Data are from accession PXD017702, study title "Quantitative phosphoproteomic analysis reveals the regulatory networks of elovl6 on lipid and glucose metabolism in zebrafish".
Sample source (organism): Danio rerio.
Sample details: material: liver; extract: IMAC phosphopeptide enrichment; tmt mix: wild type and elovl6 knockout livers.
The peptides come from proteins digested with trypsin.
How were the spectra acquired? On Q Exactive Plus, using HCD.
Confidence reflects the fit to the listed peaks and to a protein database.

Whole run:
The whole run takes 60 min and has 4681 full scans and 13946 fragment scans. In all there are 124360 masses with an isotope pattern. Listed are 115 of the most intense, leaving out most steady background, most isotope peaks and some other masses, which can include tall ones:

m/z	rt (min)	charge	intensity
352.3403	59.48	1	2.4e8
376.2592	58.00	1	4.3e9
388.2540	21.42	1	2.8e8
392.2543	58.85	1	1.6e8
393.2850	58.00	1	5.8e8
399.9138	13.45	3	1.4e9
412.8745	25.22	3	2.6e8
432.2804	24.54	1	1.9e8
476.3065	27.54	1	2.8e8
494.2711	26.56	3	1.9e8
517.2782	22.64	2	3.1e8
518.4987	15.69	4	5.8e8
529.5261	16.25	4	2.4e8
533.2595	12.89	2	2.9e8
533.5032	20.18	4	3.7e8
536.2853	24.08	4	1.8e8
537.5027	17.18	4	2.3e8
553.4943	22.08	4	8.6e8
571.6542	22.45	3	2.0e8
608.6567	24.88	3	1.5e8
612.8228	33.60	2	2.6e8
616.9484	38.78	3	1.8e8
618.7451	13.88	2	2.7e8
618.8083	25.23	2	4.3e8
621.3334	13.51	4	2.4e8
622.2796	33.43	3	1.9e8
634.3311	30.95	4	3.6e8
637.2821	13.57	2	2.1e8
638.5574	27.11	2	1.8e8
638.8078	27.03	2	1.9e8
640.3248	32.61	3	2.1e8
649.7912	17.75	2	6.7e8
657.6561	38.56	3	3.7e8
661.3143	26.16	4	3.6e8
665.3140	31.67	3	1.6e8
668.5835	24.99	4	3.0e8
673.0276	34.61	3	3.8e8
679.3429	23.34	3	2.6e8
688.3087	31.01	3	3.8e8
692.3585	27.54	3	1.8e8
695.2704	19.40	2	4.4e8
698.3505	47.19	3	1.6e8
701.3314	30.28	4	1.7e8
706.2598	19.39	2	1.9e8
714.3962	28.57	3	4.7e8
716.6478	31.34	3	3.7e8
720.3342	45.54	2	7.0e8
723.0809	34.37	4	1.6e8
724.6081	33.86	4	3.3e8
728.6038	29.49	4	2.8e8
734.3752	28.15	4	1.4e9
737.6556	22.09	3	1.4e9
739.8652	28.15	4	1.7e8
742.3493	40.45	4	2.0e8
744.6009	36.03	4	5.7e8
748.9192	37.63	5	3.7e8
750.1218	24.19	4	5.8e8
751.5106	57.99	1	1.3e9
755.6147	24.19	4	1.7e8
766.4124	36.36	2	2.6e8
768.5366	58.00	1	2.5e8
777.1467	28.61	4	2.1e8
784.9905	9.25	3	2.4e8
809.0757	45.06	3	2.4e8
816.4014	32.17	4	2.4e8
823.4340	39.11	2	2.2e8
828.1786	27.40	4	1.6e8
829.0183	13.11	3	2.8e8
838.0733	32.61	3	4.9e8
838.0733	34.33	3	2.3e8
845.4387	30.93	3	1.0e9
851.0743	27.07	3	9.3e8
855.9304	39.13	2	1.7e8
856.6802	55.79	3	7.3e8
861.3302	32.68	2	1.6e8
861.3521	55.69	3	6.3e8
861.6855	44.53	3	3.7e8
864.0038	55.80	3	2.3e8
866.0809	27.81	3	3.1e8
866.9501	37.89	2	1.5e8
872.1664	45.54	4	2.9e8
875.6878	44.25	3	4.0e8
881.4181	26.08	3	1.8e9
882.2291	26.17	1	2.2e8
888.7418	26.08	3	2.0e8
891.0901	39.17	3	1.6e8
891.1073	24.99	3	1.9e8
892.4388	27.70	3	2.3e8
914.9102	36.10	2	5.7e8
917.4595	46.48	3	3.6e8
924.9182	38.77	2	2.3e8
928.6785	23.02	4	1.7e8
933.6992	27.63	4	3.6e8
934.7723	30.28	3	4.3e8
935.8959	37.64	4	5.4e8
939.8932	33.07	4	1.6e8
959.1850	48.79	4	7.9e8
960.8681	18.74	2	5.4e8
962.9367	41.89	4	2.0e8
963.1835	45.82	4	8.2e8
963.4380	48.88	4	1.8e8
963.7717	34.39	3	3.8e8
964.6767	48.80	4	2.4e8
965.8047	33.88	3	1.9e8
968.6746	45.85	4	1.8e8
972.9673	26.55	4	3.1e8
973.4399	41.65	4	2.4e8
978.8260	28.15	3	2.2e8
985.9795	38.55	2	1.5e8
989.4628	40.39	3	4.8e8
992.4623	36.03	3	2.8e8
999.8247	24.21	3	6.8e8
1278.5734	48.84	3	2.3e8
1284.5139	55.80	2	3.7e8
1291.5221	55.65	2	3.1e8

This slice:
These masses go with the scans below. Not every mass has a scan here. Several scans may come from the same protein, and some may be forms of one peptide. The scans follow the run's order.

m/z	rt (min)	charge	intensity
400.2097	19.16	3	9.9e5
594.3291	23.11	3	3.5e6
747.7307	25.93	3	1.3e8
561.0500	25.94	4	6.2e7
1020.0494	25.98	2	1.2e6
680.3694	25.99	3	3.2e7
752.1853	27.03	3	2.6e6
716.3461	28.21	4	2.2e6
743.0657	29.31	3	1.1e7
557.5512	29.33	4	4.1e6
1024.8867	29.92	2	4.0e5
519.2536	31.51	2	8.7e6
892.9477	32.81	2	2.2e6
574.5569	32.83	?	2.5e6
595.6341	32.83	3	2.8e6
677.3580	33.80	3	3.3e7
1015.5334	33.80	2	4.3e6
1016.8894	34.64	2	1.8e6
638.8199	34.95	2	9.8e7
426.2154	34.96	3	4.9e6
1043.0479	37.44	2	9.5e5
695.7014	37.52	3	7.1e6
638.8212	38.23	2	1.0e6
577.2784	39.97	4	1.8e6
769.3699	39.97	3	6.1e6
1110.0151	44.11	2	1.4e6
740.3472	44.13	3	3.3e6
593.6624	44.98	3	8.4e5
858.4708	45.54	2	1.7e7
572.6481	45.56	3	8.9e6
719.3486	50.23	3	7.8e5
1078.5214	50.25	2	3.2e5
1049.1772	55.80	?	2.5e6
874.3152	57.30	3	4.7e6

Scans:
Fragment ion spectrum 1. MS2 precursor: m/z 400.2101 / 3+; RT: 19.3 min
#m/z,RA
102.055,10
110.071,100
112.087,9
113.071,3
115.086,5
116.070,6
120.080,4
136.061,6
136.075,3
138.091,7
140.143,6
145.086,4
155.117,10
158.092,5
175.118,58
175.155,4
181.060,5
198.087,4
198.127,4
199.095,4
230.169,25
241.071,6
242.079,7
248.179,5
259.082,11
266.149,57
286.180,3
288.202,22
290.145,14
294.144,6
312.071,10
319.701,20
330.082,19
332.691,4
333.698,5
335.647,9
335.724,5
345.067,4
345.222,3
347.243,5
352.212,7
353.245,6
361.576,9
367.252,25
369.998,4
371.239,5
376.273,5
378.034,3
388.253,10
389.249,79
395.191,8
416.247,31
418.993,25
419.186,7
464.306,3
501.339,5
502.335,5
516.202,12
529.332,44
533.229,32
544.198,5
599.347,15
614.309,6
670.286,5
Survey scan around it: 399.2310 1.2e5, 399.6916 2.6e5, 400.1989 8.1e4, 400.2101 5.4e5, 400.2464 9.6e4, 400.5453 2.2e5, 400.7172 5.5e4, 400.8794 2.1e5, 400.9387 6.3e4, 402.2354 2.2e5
What it could be:
* (tmt)-WLHNEDR [99%]
Source protein: Transaldolase (taldo1, Q6P6Y0)
Fragment ions: 110.071 imm H; 175.118 y1; 529.332 b2; 533.229 y4; 416.247 b1; 230.169 cleaved tag; 290.145 y2; 516.202 y4-NH3; 102.055 imm E; 388.253 a1; 335.647 y5++; 112.087 imm R-NH3; 419.186 y3; 158.092 y1-NH3; 670.286 y5; 333.698 b3++; 501.339 a2

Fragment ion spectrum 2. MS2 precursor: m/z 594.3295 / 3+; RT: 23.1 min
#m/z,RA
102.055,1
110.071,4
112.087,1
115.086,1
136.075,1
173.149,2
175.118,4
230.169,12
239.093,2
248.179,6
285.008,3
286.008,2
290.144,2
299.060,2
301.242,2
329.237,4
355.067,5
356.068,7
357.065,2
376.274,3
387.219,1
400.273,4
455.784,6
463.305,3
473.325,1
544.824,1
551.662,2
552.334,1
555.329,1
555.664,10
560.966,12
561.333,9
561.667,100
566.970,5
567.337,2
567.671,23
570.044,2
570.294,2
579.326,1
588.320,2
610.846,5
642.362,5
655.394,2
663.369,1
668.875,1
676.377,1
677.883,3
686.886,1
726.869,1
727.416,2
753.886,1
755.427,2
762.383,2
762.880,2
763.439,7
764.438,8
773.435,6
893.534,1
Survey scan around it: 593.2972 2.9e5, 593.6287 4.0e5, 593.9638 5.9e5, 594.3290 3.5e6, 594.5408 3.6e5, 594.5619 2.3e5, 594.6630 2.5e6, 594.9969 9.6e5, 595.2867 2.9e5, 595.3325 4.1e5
What it could be:
* (tmt)-VAPASVRPS(ph)GSSK(tmt) [55%]
* (tmt)-VAPASVRPSGS(ph)SK(tmt) [40%]
The site of the modification is ambiguous.
Source protein: Coatomer subunit delta (arcn1b, Q7ZU89)
Fragment ions for the leading candidate: 561.667 precursor-H3PO4+++; 230.169 cleaved tag; 455.784 b7++; 773.435 y6-H3PO4; 642.362 y11-H3PO4++; 610.846 b11-H3PO4++; 400.273 b2; 329.237 b1; 677.883 y12-H3PO4++; 376.274 y1; 463.305 y2; 567.337 b10-H3PO4++; 588.320 precursor-H2O+++; 301.242 a1; 655.394 b5; 893.534 b7-NH3; 726.869 y12++; 387.219 y6-H3PO4++; 676.377 y5-H3PO4; 112.087 imm R-NH3

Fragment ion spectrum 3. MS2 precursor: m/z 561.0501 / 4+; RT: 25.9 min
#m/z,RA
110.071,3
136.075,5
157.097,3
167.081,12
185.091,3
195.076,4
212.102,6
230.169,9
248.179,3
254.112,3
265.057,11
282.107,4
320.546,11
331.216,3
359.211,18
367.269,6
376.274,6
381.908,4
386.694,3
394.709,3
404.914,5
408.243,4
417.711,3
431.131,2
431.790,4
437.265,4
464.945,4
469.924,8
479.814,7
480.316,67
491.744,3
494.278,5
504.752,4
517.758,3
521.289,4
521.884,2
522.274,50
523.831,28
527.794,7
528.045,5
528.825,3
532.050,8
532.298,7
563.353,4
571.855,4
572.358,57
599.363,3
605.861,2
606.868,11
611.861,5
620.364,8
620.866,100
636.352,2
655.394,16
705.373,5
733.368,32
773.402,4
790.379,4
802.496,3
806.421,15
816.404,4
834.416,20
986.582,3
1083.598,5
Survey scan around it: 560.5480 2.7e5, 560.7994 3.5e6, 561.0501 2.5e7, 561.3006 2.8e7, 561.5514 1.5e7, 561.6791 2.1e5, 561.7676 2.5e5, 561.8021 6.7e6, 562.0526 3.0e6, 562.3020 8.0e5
What it could be:
* (tmt)-EYPNTPS(ph)PSPEK(tmt)K(tmt) [98%]
Source protein: Pyridoxal phosphate homeostasis protein (plpbp, B1H1M3)
Fragment ions: 480.316 y4++; 572.358 y6++; 522.274 b2; 733.368 b4; 523.831 y5++; 834.416 b5; 359.211 b1; 655.394 y8-H3PO4++; 806.421 a5; 167.081 internal PS-H2O; 320.546 y4+++; 265.057 internal PS(ph); 606.868 y7-H3PO4++; 230.169 cleaved tag; 469.924 y8+++; 212.102 internal PN; 376.274 y1; 367.269 y2++; 136.075 imm Y; 494.278 a2; 705.373 a4; 816.404 b5-H2O; 381.908 y6+++; 563.353 y6-H2O++; 431.790 y3++; 331.216 a1; 185.091 internal PS; 157.097 internal PS-CO

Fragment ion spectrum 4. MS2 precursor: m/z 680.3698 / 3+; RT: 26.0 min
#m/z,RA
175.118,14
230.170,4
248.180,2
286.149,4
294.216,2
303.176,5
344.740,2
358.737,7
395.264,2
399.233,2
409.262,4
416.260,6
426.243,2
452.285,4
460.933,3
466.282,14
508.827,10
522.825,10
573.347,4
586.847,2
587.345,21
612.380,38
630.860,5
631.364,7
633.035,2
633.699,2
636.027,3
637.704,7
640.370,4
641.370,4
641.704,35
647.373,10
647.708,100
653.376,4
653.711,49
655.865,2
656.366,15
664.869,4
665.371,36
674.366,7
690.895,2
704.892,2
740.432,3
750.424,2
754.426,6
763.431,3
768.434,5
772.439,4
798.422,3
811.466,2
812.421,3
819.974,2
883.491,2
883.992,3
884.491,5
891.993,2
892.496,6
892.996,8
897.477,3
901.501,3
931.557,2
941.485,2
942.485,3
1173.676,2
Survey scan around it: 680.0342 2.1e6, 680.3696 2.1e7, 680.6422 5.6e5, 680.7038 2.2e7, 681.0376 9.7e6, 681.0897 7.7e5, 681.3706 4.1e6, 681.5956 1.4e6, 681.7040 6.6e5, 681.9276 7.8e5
What it could be:
* (tmt)-K(tmt)ETNLESS(ph)PVIQR [98%]
Source protein: Ras-related protein Rab-12 (rab44, A0A8N7T7A2)
Fragment ions: 647.708 precursor-H3PO4+++; 612.380 y5; 665.371 b8-H3PO4++; 587.345 b6++; 466.282 b4++; 175.118 y1; 522.825 b5++; 674.366 precursor-H2O+++; 358.737 b2++; 416.260 y3; 303.176 y2; 768.434 y7-H3PO4; 630.860 b7++; 230.170 cleaved tag; 286.149 y2-NH3; 409.262 b3++; 763.431 b10-H3PO4++; 897.477 y8-H3PO4; 812.421 b10++; 399.233 y3-NH3; 1173.676 b6; 294.216 b1++; 819.974 b11-H3PO4++; 931.557 b4

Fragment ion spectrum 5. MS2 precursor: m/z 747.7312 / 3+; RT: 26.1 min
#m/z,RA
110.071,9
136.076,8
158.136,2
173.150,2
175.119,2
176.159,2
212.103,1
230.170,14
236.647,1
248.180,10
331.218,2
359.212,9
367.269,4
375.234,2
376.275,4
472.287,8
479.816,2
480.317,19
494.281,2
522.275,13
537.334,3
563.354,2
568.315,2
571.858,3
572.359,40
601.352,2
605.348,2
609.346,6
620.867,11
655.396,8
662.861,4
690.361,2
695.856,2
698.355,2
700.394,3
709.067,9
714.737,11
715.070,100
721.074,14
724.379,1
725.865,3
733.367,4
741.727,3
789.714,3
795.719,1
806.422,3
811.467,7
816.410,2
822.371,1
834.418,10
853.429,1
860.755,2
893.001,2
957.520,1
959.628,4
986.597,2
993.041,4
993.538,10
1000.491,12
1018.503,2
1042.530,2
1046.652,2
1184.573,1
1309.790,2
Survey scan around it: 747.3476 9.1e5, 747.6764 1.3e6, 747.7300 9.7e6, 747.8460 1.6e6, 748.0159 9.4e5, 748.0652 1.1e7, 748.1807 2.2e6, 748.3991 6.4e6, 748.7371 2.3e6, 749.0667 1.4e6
The same neutral mass as scan 3, in a different charge state and at about the same time. The peaks in common include scan 3's b1, b2, b4, b5, y1, y2++, y4++ and y6++.
What it could be:
* (tmt)-EYPNTPS(ph)PSPEK(tmt)K(tmt) [75%]
* (tmt)-EYPNTPSPS(ph)PEK(tmt)K(tmt) [25%]
The site of the modification is ambiguous.
Source protein: Pyridoxal phosphate homeostasis protein (plpbp, B1H1M3)
Fragment ions for the leading candidate: 715.070 precursor-H3PO4+++; 572.359 y6++; 480.317 y4++; 230.170 cleaved tag; 522.275 b2; 1000.491 b7-H3PO4; 834.418 b5; 359.212 b1; 655.396 y8-H3PO4++; 136.076 imm Y; 811.467 y11-H3PO4++; 376.275 y1; 733.367 b4; 367.269 y2++; 959.628 y4; 741.727 precursor-H2O+++; 806.422 a5; 494.281 a2; 893.001 y12-H3PO4++; 331.218 a1; 563.354 y6-H2O++; 1309.790 y8-H3PO4; 1046.652 y5; 816.410 b5-H2O; 212.103 internal PN; 1184.573 b9-H3PO4

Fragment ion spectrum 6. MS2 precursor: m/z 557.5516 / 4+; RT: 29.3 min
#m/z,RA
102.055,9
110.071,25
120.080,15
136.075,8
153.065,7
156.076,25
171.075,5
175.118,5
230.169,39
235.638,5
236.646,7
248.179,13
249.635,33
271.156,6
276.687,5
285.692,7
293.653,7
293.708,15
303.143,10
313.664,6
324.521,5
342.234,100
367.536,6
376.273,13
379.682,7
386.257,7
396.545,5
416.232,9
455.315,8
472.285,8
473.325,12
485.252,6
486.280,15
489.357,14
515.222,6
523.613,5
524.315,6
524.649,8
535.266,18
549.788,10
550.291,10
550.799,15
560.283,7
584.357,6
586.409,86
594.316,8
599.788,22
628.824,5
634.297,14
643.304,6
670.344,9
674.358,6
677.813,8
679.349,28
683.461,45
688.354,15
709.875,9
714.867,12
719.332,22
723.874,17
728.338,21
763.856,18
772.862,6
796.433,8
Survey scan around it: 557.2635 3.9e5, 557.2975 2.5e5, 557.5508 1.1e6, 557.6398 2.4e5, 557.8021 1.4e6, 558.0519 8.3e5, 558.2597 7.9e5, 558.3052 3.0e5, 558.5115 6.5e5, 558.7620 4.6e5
What it could be:
* (tmt)-ADS(ph)EK(tmt)ESSTAPPK(tmt)I [98%]
Source protein: Adrenodoxin, mitochondrial (fdx1, E7F7J1)
Fragment ions: 342.234 y4++; 586.409 y3; 683.461 y4; 230.169 cleaved tag; 599.788 b6++; 728.338 b9-H2O++; 763.856 b10-H2O++; 535.266 b5++; 723.874 b10-H3PO4++; 550.799 b6-H3PO4++; 293.708 y3++; 688.354 b9-H3PO4++; 486.280 b5-H3PO4++; 489.357 y2; 634.297 b7-H2O++; 102.055 imm E; 416.232 b2; 455.315 internal PK(tmt); 594.316 b7-H3PO4++; 677.813 b8-H2O++; 485.252 b3-H3PO4; 643.304 b7++; 772.862 b10++

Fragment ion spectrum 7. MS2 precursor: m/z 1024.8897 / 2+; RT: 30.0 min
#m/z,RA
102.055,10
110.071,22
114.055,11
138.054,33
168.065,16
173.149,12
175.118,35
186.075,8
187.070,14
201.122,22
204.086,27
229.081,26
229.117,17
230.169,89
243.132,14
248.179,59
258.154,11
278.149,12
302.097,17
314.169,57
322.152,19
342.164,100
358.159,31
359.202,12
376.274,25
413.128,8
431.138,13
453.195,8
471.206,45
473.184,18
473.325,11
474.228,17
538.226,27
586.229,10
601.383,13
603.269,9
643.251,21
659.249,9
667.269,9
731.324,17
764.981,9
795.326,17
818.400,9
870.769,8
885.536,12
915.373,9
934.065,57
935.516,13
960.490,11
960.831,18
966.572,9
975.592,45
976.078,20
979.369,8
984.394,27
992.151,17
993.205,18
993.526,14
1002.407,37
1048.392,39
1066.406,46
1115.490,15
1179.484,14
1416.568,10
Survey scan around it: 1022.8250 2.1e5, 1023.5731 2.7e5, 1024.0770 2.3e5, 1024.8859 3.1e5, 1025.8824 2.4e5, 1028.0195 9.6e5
What it could be:
* (ac)-ADLEDGEISS(ph)DQESEM(ox)R [90%]
* (ac)-ADLEDGEIS(ph)SDQESEM(ox)R [10%]
The site of the modification is ambiguous.
Source protein: Phosphorylated adapter RNA export protein (phax, Q68EH5)
Fragment ions for the leading candidate: 342.164 b3; 314.169 a3; 1066.406 y9-H3PO4; 471.206 b4; 175.118 y1; 358.159 internal DLE; 538.226 y4; 229.081 b2; 643.251 b6; 322.152 y2; 473.184 internal DLED; 302.097 internal EDG; 474.228 y4-CH4SO; 731.324 y6-CH4SO; 795.326 y6; 1179.484 y10-H3PO4; 431.138 internal EDGE; 114.055 b1; 258.154 y2-CH4SO; 586.229 b5; 102.055 imm E; 603.269 y5-CH4SO; 667.269 y5; 979.369 y8-H3PO4; 453.195 b4-H2O

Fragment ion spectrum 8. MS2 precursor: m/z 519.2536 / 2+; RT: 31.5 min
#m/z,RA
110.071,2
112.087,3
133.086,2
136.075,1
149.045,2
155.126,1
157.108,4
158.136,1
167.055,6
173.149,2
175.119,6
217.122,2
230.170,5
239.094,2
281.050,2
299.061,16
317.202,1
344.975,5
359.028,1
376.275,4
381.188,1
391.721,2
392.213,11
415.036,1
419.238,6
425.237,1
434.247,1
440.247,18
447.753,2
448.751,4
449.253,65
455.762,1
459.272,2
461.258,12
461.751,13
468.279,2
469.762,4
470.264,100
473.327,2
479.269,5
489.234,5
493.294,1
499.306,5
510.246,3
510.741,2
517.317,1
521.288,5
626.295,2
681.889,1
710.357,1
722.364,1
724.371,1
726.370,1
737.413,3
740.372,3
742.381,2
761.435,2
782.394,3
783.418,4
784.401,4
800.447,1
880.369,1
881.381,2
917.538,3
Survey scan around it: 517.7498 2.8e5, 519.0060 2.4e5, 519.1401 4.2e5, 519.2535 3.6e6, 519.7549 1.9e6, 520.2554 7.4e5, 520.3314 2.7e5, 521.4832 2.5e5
What it could be: unknown

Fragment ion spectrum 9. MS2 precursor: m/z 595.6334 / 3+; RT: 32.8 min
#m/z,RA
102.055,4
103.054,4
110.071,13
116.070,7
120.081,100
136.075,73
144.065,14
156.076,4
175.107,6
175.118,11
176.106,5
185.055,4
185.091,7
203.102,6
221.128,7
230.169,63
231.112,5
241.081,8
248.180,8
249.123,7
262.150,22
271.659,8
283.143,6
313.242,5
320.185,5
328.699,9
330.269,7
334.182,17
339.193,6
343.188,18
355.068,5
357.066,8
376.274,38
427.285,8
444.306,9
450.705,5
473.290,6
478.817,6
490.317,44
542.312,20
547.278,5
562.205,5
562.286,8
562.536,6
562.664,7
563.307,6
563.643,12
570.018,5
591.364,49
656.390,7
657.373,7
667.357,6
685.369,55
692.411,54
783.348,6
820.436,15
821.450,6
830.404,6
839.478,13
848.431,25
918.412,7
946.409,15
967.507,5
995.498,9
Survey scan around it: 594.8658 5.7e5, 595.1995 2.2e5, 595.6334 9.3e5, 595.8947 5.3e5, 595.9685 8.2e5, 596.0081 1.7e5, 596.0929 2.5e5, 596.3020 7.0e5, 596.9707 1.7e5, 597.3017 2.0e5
What it could be:
* (ac)-TDS(ph)K(tmt)YFTTNK(tmt) [90%]
* (ac)-T(ph)DSK(tmt)YFTTNK(tmt) [10%]
The site of the modification is ambiguous.
Source protein: AP complex subunit beta (ap2b1, Q6NYJ9)
Fragment ions for the leading candidate: 120.081 imm F; 136.075 imm Y; 230.169 cleaved tag; 685.369 b4-H3PO4; 692.411 y4; 591.364 y3; 490.317 y2; 376.274 y1; 848.431 b5-H3PO4; 343.188 b4-H3PO4++; 946.409 b5; 144.065 b1; 839.478 y5; 995.498 b6-H3PO4; 241.081 b2-H2O; 221.128 internal FT-CO; 116.070 a1; 249.123 internal FT; 185.091 internal TT-H2O; 918.412 a5; 203.102 internal TT; 783.348 b4; 473.290 y2-NH3; 175.107 internal TT-CO; 231.112 internal FT-H2O

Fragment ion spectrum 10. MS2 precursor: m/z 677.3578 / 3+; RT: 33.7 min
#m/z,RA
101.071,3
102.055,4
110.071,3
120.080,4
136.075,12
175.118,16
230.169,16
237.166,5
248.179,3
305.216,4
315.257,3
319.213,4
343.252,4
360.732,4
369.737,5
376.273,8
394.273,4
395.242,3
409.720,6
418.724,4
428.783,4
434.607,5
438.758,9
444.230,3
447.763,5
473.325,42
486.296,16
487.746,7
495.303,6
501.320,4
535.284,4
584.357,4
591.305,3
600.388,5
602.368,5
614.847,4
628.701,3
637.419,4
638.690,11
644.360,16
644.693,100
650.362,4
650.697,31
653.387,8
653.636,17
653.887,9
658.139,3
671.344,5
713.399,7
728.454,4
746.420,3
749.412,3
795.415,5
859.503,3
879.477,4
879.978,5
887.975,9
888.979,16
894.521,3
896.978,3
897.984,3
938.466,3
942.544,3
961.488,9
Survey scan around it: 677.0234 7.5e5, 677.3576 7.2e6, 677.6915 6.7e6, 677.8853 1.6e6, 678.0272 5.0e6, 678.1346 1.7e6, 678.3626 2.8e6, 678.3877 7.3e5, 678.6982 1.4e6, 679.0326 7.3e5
What it could be:
* (tmt)-LSK(tmt)S(ph)DEQLSSLER [90%]
* (tmt)-LS(ph)K(tmt)SDEQLSSLER [5%]
The site of the modification is ambiguous.
Source protein: CRK SH3-binding GNRP (rapgef1b, A0A8M9PTQ9)
Fragment ions for the leading candidate: 644.693 precursor-H3PO4+++; 230.169 cleaved tag; 175.118 y1; 486.296 b5-H3PO4++; 961.488 y8; 671.344 precursor-H2O+++; 879.978 b12-H3PO4++ isotope; 795.415 y12-H3PO4++; 428.783 b4-H3PO4++; 535.284 b5++; 614.847 b7-H3PO4++; 343.252 b1; 879.477 b12-H3PO4++; 394.273 b3++; 102.055 imm E; 101.071 imm Q; 315.257 a1; 591.305 y5

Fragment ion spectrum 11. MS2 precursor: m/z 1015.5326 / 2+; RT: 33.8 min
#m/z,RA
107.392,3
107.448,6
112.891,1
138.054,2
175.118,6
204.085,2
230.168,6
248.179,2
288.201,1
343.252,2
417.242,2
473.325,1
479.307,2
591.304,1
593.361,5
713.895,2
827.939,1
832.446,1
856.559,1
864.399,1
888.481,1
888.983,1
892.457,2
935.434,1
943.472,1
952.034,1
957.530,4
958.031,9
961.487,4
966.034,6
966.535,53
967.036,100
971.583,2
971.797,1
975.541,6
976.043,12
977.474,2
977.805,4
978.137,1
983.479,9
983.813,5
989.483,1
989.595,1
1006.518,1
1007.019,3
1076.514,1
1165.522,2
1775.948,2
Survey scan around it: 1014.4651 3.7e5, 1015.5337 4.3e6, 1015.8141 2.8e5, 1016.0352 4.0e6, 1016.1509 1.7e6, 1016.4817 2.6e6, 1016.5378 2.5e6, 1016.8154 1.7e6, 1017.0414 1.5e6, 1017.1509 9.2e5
Same neutral mass as scan 10, at another charge and at about the same time. The peaks in common include scan 10's b1, y1, y5 and y8.
What it could be:
* (tmt)-LSK(tmt)S(ph)DEQLSSLER [60%]
* (tmt)-LS(ph)K(tmt)SDEQLSSLER [40%]
The site of the modification is ambiguous.
Source protein: CRK SH3-binding GNRP (rapgef1b, A0A8M9PTQ9)
Fragment ions for the leading candidate: 967.036 precursor-H3PO4++ isotope; 966.535 precursor-H3PO4++; 175.118 y1; 230.168 cleaved tag; 961.487 y8; 1007.019 precursor-NH3++; 971.583 b5-H3PO4; 343.252 b1; 417.242 y3; 832.446 y7; 856.559 b4-H3PO4; 1006.518 precursor-H2O++; 943.472 y8-H2O; 1076.514 y9; 591.304 y5

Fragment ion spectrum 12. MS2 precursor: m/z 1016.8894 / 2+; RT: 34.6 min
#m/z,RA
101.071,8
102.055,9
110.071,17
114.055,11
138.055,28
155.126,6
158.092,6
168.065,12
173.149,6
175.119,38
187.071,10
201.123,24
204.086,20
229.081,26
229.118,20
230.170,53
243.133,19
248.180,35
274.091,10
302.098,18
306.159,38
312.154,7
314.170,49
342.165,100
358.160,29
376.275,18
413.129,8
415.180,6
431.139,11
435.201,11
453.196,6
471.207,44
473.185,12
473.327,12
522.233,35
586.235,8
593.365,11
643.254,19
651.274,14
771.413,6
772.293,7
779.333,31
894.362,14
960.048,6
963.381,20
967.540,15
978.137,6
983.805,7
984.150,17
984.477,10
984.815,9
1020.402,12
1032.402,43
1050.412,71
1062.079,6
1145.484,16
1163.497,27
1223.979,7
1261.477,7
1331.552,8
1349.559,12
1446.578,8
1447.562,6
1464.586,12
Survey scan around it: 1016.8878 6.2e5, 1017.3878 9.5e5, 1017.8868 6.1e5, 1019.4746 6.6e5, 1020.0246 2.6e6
Relative to scan 7, the neutral mass is about 16.00 Da lighter. Recurring here: that scan's b1, b2, b3, b4, b5, b6 and y1. Moved by the same mass: scan 7's y2 to 306.159, y4 to 522.233, y5 to 651.274, y6 to 779.333.
What it could be:
* (ac)-ADLEDGEISS(ph)DQESEMR [95%]
Source protein: Phosphorylated adapter RNA export protein (phax, Q68EH5)
Fragment ions: 342.165 b3; 1050.412 y9-H3PO4; 314.170 a3; 471.207 b4; 306.159 y2; 175.119 y1; 522.233 y4; 779.333 y6; 358.160 internal DLE; 1163.497 y10-H3PO4; 229.081 b2; 201.123 internal IS; 229.118 internal DL; 963.381 y8-H3PO4; 643.254 b6; 243.133 internal LE; 302.098 internal EDG; 894.362 y7; 651.274 y5; 1349.559 y12-H3PO4; 1464.586 y13-H3PO4; 473.185 internal DLED; 431.139 internal EDGE; 114.055 b1; 435.201 y3; 187.071 internal GE; 102.055 imm E; 586.235 b5; 101.071 imm Q; 1261.477 y10; 772.293 b7; 415.180 internal LEDG; 158.092 y1-NH3; 453.196 b4-H2O

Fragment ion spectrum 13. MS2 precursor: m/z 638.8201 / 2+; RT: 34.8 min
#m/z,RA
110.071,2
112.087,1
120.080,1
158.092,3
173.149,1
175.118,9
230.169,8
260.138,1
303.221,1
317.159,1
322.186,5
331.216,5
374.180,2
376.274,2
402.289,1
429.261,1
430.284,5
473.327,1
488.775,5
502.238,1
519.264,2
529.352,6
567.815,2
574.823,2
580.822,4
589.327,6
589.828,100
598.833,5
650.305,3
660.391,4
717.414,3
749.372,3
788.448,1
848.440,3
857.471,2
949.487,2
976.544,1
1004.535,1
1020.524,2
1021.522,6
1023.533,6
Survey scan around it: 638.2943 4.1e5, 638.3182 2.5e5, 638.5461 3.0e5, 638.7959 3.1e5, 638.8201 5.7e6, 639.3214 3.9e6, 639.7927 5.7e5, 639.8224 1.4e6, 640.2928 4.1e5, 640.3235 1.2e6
What it could be:
* (tmt)-TVVMGAS(ph)FR [99%]
Source protein: Transaldolase (taldo1, Q6P6Y0)
Fragment ions: 589.828 precursor-H3PO4++; 175.118 y1; 230.169 cleaved tag; 529.352 b3; 322.186 y2; 331.216 b1; 430.284 b2; 660.391 b4; 717.414 b5; 749.372 y7-H3PO4; 848.440 y8-H3PO4; 650.305 y6-H3PO4; 158.092 y1-NH3; 857.471 b7-H3PO4; 519.264 y5-H3PO4; 303.221 a1; 112.087 imm R-NH3; 120.080 imm F; 788.448 b6; 402.289 a2; 1004.535 b8-H3PO4; 260.138 y5-H3PO4++

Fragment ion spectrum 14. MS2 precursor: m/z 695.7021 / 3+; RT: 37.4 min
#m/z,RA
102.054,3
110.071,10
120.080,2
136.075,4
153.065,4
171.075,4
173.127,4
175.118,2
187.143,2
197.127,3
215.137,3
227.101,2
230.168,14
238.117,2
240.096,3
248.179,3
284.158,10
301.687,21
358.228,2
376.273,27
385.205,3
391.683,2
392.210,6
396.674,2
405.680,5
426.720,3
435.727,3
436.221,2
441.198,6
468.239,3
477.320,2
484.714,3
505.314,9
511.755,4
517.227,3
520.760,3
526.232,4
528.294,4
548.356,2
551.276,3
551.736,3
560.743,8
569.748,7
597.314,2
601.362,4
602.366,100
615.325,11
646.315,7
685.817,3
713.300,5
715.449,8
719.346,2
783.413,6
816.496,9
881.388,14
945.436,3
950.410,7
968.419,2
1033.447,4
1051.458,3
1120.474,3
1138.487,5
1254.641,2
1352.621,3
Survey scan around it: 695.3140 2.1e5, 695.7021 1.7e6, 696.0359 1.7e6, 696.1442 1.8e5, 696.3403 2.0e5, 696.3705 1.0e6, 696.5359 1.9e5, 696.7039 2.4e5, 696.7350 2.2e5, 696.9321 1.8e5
What it could be:
* (tmt)-TQSS(ph)PASTSLTLPEK(tmt) [55%]
* (tmt)-TQS(ph)SPASTSLTLPEK(tmt) [35%]
* (tmt)-T(ph)QSSPASTSLTLPEK(tmt) [10%]
The site of the modification is ambiguous.
Source protein: Histone deacetylase 7 isoform X1 (hdac7a, A0AC58INC6)
Fragment ions for the leading candidate: 602.366 y3; 376.273 y1; 301.687 y3++; 230.168 cleaved tag; 881.388 b6; 615.325 b4-H3PO4; 505.314 y2; 816.496 y5; 715.449 y4; 950.410 b7-H2O; 783.413 b6-H3PO4; 713.300 b4; 1138.487 b9-H2O; 528.294 b3-H2O; 1352.621 b11-H2O; 197.127 internal LT-H2O; 215.137 internal LT; 102.054 imm E; 1051.458 b8-H2O; 358.228 y4++; 187.143 internal LT-CO; 227.101 internal PE; 968.419 b7

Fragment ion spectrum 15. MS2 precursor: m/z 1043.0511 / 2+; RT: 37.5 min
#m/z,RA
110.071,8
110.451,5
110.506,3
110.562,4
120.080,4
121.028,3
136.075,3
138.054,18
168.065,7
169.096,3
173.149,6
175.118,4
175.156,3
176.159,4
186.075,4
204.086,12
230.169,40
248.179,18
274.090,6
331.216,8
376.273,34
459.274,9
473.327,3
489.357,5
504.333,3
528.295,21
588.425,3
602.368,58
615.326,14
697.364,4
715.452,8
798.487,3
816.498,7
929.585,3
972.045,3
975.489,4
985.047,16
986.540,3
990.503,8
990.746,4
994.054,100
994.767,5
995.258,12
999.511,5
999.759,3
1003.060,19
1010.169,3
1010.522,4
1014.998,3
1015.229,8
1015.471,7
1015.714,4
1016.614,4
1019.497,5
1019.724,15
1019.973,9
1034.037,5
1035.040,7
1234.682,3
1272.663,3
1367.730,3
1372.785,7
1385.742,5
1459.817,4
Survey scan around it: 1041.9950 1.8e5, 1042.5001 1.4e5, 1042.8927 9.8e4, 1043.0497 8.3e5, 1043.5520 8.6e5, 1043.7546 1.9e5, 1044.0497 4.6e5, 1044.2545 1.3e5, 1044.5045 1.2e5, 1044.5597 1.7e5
What it could be:
* (tmt)-TQS(ph)SPASTSLTLPEK(tmt) [90%]
* (tmt)-TQSS(ph)PASTSLTLPEK(tmt) [10%]
The site of the modification is ambiguous.
Source protein: Histone deacetylase 7 isoform X1 (hdac7a, A0AC58INC6)
Fragment ions for the leading candidate: 994.054 precursor-H3PO4++; 602.368 y3; 230.169 cleaved tag; 376.273 y1; 528.295 b3-H3PO4; 615.326 b4-H3PO4; 459.274 b2; 331.216 b1; 715.452 y4; 1372.785 y11; 816.498 y5; 1385.742 b12-H3PO4; 1034.037 precursor-H2O++; 1016.614 y7; 1459.817 y12; 1272.663 b11-H3PO4; 929.585 y6; 798.487 y5-H2O; 169.096 internal PA

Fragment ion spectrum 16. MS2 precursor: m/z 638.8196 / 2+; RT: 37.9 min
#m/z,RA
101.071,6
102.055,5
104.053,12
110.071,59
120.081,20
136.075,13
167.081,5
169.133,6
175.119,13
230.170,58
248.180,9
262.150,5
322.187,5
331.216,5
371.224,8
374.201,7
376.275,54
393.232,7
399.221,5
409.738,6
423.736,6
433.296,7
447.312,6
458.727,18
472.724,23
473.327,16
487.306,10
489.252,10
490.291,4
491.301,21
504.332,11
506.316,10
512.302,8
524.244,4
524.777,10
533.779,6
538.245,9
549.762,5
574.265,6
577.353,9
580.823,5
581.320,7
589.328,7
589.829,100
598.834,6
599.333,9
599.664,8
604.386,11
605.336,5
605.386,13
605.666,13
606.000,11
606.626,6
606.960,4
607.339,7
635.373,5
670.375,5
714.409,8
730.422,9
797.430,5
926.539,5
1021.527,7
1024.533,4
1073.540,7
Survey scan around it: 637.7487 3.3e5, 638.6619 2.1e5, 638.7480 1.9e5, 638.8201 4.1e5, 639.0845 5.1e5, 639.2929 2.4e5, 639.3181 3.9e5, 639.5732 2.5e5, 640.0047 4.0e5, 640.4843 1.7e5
Same precursor as scan 13, but 3 min later. Shared peaks include that scan's b1, y1 and y2.
What it could be:
* (tmt)-TVVMGAS(ph)FR [85%]
* (tmt)-T(ph)VVMGASFR [5%]
The site of the modification is ambiguous.
Source protein: Transaldolase (taldo1, Q6P6Y0)
Fragment ions for the leading candidate: 589.829 precursor-H3PO4++; 230.170 cleaved tag; 120.081 imm F; 175.119 y1; 104.053 imm M; 322.187 y2; 331.216 b1

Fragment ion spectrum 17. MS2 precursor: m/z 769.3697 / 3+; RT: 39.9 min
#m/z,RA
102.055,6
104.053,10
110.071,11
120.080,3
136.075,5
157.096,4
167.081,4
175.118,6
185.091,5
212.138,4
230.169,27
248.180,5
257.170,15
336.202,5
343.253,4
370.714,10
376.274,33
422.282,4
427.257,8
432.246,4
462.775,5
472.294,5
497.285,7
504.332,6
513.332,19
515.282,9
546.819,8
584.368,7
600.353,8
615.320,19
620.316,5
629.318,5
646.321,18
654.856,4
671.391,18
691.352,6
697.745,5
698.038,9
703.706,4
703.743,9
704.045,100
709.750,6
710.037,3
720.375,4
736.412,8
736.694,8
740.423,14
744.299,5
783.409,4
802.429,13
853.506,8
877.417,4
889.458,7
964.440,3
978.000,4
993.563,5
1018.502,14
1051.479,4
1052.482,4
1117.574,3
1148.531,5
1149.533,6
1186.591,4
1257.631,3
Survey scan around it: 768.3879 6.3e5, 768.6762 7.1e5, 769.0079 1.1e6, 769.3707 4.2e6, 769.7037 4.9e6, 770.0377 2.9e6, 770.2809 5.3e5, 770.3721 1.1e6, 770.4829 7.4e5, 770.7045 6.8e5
What it could be:
* (tmt)-LEQAMSEVS(ph)AISS(ph)AHK(tmt) [90%]
* (tmt)-LEQAMSEVS(ph)AIS(ph)SAHK(tmt) [5%]
The site of the modification is ambiguous.
Source protein: Tetratricopeptide repeat protein 7A isoform X1 (ttc7a, A0AC58H3X2)
Fragment ions for the leading candidate: 376.274 y1; 230.169 cleaved tag; 513.332 y2; 671.391 b4; 257.170 y2++; 1018.502 b7; 740.423 y5-H3PO4; 802.429 b5; 110.071 imm H; 104.053 imm M; 370.714 y5-H3PO4++; 427.257 y6-H3PO4++; 853.506 y6-H3PO4; 600.353 b3; 584.368 y3; 889.458 b6; 102.055 imm E; 472.294 b2; 462.775 y7-H3PO4++; 343.253 b1; 1186.591 b9-H3PO4; 1257.631 b10-H3PO4; 1117.574 b8

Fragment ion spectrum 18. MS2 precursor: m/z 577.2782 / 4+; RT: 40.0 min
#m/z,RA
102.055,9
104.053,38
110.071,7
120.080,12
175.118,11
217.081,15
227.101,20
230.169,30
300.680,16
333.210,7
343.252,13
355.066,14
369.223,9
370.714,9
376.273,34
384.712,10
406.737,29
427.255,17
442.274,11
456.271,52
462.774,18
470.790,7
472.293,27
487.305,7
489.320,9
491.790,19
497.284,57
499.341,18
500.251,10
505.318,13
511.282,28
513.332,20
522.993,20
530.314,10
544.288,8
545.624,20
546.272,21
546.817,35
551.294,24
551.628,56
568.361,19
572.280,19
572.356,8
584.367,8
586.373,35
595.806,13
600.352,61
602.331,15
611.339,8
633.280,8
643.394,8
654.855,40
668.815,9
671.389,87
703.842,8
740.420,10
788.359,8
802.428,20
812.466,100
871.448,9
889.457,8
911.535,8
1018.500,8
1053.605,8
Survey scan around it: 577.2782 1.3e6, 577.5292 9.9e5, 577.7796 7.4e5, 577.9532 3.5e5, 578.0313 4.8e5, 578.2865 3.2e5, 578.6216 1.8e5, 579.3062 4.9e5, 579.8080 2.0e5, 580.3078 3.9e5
Same neutral mass as scan 17, in a different charge state and at about the same time. Shared peaks include scan 17's b3, b4, b5, b6, b7, y1, y2 and y3.
What it could be:
* (tmt)-LEQAMSEVS(ph)AISS(ph)AHK(tmt) [90%]
* (tmt)-LEQAMSEVS(ph)AIS(ph)SAHK(tmt) [5%]
The site of the modification is ambiguous.
Source protein: Tetratricopeptide repeat protein 7A isoform X1 (ttc7a, A0AC58H3X2)
Fragment ions for the leading candidate: 671.389 b4; 600.352 b3; 104.053 imm M; 376.273 y1; 230.169 cleaved tag; 472.293 b2; 546.272 y8-H3PO4++; 802.428 b5; 513.332 y2; 462.774 y7-H3PO4++; 427.255 y6-H3PO4++; 595.806 y9-H3PO4++; 343.252 b1; 740.420 y5-H3PO4; 370.714 y5-H3PO4++; 871.448 b6-H2O; 102.055 imm E; 643.394 a4; 889.457 b6; 1018.500 b7; 584.367 y3; 572.356 a3; 703.842 y11-H3PO4++; 110.071 imm H

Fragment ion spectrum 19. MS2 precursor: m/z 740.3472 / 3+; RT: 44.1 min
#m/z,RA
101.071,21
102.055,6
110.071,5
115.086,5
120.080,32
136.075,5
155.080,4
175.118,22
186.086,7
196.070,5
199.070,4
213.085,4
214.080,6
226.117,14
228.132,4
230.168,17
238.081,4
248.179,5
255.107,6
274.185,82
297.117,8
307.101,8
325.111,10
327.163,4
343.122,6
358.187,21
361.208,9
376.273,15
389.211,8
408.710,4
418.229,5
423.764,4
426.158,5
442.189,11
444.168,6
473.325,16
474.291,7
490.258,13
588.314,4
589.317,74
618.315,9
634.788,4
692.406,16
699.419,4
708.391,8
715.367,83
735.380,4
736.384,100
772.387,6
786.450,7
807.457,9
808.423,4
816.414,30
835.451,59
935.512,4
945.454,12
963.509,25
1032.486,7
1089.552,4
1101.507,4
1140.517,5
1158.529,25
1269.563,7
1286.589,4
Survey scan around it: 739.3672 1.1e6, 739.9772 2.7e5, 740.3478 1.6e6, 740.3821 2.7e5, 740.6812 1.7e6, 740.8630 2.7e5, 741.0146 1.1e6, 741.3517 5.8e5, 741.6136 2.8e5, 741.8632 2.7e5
What it could be:
* (tmt)-MLDFVQGS(ph)SETPQTDVR [95%]
Source protein: Neutral alpha-glucosidase AB (ganabb, F1Q6Z9)
Fragment ions: 736.384 b4; 715.367 y6; 274.185 y2; 589.317 b3; 835.451 b5; 120.080 imm F; 816.414 y7; 1158.529 y11-H3PO4; 963.509 b6; 175.118 y1; 358.187 y6++; 101.071 imm Q; 230.168 cleaved tag; 226.117 internal PQ; 490.258 y4; 945.454 y8; 442.189 internal PQTD; 807.457 a5; 361.208 b1; 618.315 y5; 389.211 y3; 708.391 a4; 186.086 internal QG; 474.291 b2; 1032.486 y9; 102.055 imm E; 1286.589 y12-H3PO4; 1101.507 y10-H3PO4; 327.163 internal TPQ; 408.710 y7++; 228.132 internal VQ; 1089.552 b8-H3PO4; 935.512 a6

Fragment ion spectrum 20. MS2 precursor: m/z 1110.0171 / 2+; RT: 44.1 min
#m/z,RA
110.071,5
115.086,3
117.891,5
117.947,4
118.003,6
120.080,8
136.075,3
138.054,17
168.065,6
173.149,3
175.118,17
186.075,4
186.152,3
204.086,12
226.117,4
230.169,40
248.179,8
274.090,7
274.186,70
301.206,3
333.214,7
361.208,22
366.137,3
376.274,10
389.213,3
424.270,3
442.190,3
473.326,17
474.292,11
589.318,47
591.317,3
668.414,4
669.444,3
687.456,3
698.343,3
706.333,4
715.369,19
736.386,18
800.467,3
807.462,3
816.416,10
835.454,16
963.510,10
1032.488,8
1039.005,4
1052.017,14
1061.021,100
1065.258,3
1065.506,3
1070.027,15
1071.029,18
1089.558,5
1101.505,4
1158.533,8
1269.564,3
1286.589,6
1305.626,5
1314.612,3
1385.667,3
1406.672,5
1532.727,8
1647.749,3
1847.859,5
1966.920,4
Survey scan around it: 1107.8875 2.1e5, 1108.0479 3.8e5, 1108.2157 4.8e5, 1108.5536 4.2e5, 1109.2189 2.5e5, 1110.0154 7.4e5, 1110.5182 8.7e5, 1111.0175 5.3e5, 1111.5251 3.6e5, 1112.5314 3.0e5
The same neutral mass as scan 19, at another charge and at about the same time. The peaks in common include scan 19's b5, b6, y1, y2, y3, y6, y7 and y9.
What it could be:
* (tmt)-MLDFVQGS(ph)SETPQTDVR [98%]
Source protein: Neutral alpha-glucosidase AB (ganabb, F1Q6Z9)
Fragment ions: 1061.021 precursor-H3PO4++; 274.186 y2; 589.318 b3; 230.169 cleaved tag; 361.208 b1; 715.369 y6; 736.386 b4; 175.118 y1; 835.454 b5; 474.292 b2; 963.510 b6; 816.416 y7; 1158.533 y11-H3PO4; 1032.488 y9; 1532.727 y14-H3PO4; 120.080 imm F; 333.214 a1; 1286.589 y12-H3PO4; 1406.672 b11-H3PO4; 1305.626 b10-H3PO4; 1847.859 b15-H3PO4; 1089.558 b8-H3PO4; 226.117 internal PQ; 1101.505 precursor-NH3++; 1385.667 y13-H3PO4; 389.213 y3; 698.343 y6-NH3; 807.462 a5; 442.190 internal PQTD; 1647.749 y15-H3PO4

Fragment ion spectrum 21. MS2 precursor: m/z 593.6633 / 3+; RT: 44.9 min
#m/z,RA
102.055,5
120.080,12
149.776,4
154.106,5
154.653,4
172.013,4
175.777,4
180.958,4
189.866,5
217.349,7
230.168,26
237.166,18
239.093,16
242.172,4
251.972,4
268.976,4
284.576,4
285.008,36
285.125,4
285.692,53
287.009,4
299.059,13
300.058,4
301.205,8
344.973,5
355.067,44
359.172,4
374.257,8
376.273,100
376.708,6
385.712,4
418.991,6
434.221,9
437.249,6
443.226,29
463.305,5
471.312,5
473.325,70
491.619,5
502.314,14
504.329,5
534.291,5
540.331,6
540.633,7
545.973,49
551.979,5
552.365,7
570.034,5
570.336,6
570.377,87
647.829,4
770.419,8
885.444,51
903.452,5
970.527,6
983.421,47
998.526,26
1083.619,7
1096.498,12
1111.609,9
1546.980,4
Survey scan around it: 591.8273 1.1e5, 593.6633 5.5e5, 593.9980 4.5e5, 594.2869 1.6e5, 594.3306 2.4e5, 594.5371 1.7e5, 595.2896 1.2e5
What it could be:
* (tmt)-AGLS(ph)TEDLLPPK(tmt) [80%]
* (tmt)-AGLST(ph)EDLLPPK(tmt) [15%]
The site of the modification is ambiguous.
Source protein: RalBP1-associated Eps domain-containing protein 2 isoform X1 (reps2, A0A8M2B9B6)
Fragment ions for the leading candidate: 376.273 y1; 570.377 y3; 473.325 y2; 285.692 y3++; 885.444 b7-H3PO4; 983.421 b7; 230.168 cleaved tag; 998.526 b8-H3PO4; 237.166 y2++; 1096.498 b8; 1111.609 b9-H3PO4; 301.205 b1; 770.419 b6-H3PO4; 552.365 y3-H2O; 540.331 b4-H3PO4; 471.312 b3; 102.055 imm E

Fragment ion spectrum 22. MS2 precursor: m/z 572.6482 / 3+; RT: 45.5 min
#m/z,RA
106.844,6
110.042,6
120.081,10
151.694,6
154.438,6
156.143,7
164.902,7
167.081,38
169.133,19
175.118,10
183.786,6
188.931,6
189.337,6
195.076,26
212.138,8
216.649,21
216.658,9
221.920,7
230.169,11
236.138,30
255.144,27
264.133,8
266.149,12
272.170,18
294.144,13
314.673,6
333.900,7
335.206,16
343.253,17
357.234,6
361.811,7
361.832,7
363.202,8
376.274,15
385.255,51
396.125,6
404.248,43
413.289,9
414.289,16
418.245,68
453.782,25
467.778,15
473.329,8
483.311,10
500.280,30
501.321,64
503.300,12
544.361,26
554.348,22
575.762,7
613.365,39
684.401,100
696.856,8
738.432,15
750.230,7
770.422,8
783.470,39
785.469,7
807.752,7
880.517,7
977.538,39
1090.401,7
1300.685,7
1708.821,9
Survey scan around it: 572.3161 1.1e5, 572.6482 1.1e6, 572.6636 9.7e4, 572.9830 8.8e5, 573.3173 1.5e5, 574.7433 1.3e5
What it could be:
* (tmt)-LASAPS(ph)PVALDLPR [98%]
Source protein: Bromodomain adjacent to zinc finger domain protein 2B isoform X1 (baz2ba, A0A8M9Q6K1)
Fragment ions: 684.401 y6; 501.321 b3; 385.255 y3; 783.470 y7; 613.365 y5; 500.280 y4; 255.144 y2-NH3; 554.348 b4-H2O; 272.170 y2; 343.253 b1; 414.289 b2; 738.432 b6-H3PO4; 230.169 cleaved tag; 483.311 b3-H2O; 175.118 y1; 473.329 a3; 880.517 y8

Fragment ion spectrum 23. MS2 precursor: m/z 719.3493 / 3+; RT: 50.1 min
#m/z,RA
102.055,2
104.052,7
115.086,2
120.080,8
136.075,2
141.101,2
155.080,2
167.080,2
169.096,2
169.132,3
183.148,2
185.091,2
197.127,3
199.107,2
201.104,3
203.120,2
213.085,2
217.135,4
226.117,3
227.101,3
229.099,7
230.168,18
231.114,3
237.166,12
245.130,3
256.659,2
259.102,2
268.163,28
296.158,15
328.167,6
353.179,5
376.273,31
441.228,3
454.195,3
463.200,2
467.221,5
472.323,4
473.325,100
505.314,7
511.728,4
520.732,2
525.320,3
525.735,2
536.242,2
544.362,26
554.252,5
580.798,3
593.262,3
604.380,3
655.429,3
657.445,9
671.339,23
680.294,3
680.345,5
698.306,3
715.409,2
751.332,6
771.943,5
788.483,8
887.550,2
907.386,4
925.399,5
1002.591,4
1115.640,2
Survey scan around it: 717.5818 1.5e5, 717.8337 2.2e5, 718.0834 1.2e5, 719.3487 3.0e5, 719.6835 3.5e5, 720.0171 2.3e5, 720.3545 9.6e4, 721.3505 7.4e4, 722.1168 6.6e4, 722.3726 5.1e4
What it could be:
* (ac)-AS(ph)LGNSGSASSPMVMLAPK(tmt) [95%]
Source protein: Phosphatidylinositol 5-phosphate 4-kinase type-2 gamma (pip4k2c, Q6IQE1)
Fragment ions: 473.325 y2; 376.273 y1; 544.362 y3; 230.168 cleaved tag; 296.158 b3-H3PO4; 237.166 y2++; 657.445 y4; 788.483 y5; 229.099 internal PM; 104.052 imm M; 328.167 internal PMV; 554.252 b6-H3PO4; 353.179 b4-H3PO4; 467.221 b5-H3PO4; 217.135 internal ML-CO; 245.130 internal ML; 698.306 b8-H3PO4; 201.104 internal PM-CO; 231.114 internal MV; 141.101 internal AP-CO; 169.096 internal AP; 259.102 internal GNS; 887.550 y6; 185.091 internal SP; 203.120 internal MV-CO; 1115.640 y8; 167.080 internal SP-H2O

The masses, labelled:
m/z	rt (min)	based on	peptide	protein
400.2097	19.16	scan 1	(tmt)-WLHNEDR	taldo1
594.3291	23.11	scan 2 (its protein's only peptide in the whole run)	(tmt)-VAPASVRPS(ph)GSSK(tmt) (site uncertain)	arcn1b (rests on one peptide)
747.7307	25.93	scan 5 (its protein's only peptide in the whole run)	(tmt)-EYPNTPS(ph)PSPEK(tmt)K(tmt) (site uncertain)	plpbp (rests on one peptide)
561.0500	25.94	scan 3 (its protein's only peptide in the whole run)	(tmt)-EYPNTPS(ph)PSPEK(tmt)K(tmt)	plpbp (rests on one peptide)
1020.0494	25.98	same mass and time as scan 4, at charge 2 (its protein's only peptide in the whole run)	(tmt)-K(tmt)ETNLESS(ph)PVIQR	rab44 (rests on one peptide)
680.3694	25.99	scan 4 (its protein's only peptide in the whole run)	(tmt)-K(tmt)ETNLESS(ph)PVIQR	rab44 (rests on one peptide)
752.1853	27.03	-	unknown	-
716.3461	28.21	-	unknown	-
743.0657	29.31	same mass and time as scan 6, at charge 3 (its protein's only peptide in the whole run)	(tmt)-ADS(ph)EK(tmt)ESSTAPPK(tmt)I	fdx1 (rests on one peptide)
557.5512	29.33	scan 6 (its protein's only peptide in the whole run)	(tmt)-ADS(ph)EK(tmt)ESSTAPPK(tmt)I	fdx1 (rests on one peptide)
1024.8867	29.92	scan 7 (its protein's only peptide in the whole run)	(ac)-ADLEDGEISS(ph)DQESEM(ox)R (site uncertain)	phax (rests on one peptide)
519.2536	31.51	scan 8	unknown	-
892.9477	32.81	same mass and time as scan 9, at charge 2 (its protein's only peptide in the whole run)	(ac)-TDS(ph)K(tmt)YFTTNK(tmt) (site uncertain)	ap2b1 (rests on one peptide)
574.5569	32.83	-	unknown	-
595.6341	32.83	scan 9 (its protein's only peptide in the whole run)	(ac)-TDS(ph)K(tmt)YFTTNK(tmt) (site uncertain)	ap2b1 (rests on one peptide)
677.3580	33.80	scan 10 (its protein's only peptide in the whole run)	(tmt)-LSK(tmt)S(ph)DEQLSSLER (site uncertain)	rapgef1b (rests on one peptide)
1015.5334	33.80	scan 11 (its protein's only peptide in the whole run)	(tmt)-LSK(tmt)S(ph)DEQLSSLER (site uncertain)	rapgef1b (rests on one peptide)
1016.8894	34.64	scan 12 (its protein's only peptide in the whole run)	(ac)-ADLEDGEISS(ph)DQESEMR	phax (rests on one peptide)
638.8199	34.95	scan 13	(tmt)-TVVMGAS(ph)FR	taldo1
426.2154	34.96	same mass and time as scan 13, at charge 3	(tmt)-TVVMGAS(ph)FR	taldo1
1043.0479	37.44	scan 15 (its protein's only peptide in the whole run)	(tmt)-TQS(ph)SPASTSLTLPEK(tmt) (site uncertain)	hdac7a (rests on one peptide)
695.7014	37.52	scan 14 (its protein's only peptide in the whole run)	(tmt)-TQSS(ph)PASTSLTLPEK(tmt) (site uncertain)	hdac7a (rests on one peptide)
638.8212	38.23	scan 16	(tmt)-TVVMGAS(ph)FR (site uncertain)	taldo1
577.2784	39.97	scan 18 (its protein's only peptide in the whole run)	(tmt)-LEQAMSEVS(ph)AISS(ph)AHK(tmt) (site uncertain)	ttc7a (rests on one peptide)
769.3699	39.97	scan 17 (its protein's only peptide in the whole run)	(tmt)-LEQAMSEVS(ph)AISS(ph)AHK(tmt) (site uncertain)	ttc7a (rests on one peptide)
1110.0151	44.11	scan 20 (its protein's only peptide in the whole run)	(tmt)-MLDFVQGS(ph)SETPQTDVR	ganabb (rests on one peptide)
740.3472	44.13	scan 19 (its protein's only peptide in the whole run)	(tmt)-MLDFVQGS(ph)SETPQTDVR	ganabb (rests on one peptide)
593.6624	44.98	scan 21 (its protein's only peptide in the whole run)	(tmt)-AGLS(ph)TEDLLPPK(tmt) (site uncertain)	reps2 (rests on one peptide)
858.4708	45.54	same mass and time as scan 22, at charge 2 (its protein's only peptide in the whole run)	(tmt)-LASAPS(ph)PVALDLPR	baz2ba (rests on one peptide)
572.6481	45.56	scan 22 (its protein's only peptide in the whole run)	(tmt)-LASAPS(ph)PVALDLPR	baz2ba (rests on one peptide)
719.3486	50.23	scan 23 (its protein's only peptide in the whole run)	(ac)-AS(ph)LGNSGSASSPMVMLAPK(tmt)	pip4k2c (rests on one peptide)
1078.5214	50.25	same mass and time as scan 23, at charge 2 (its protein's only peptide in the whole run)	(ac)-AS(ph)LGNSGSASSPMVMLAPK(tmt)	pip4k2c (rests on one peptide)
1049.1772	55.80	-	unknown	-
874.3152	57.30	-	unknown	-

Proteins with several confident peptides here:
- Scans 1, 13 and 16: 2 peptides of Transaldolase (taldo1, Q6P6Y0). These scans cover residues 231-239 and 296-302 of its 337 residues.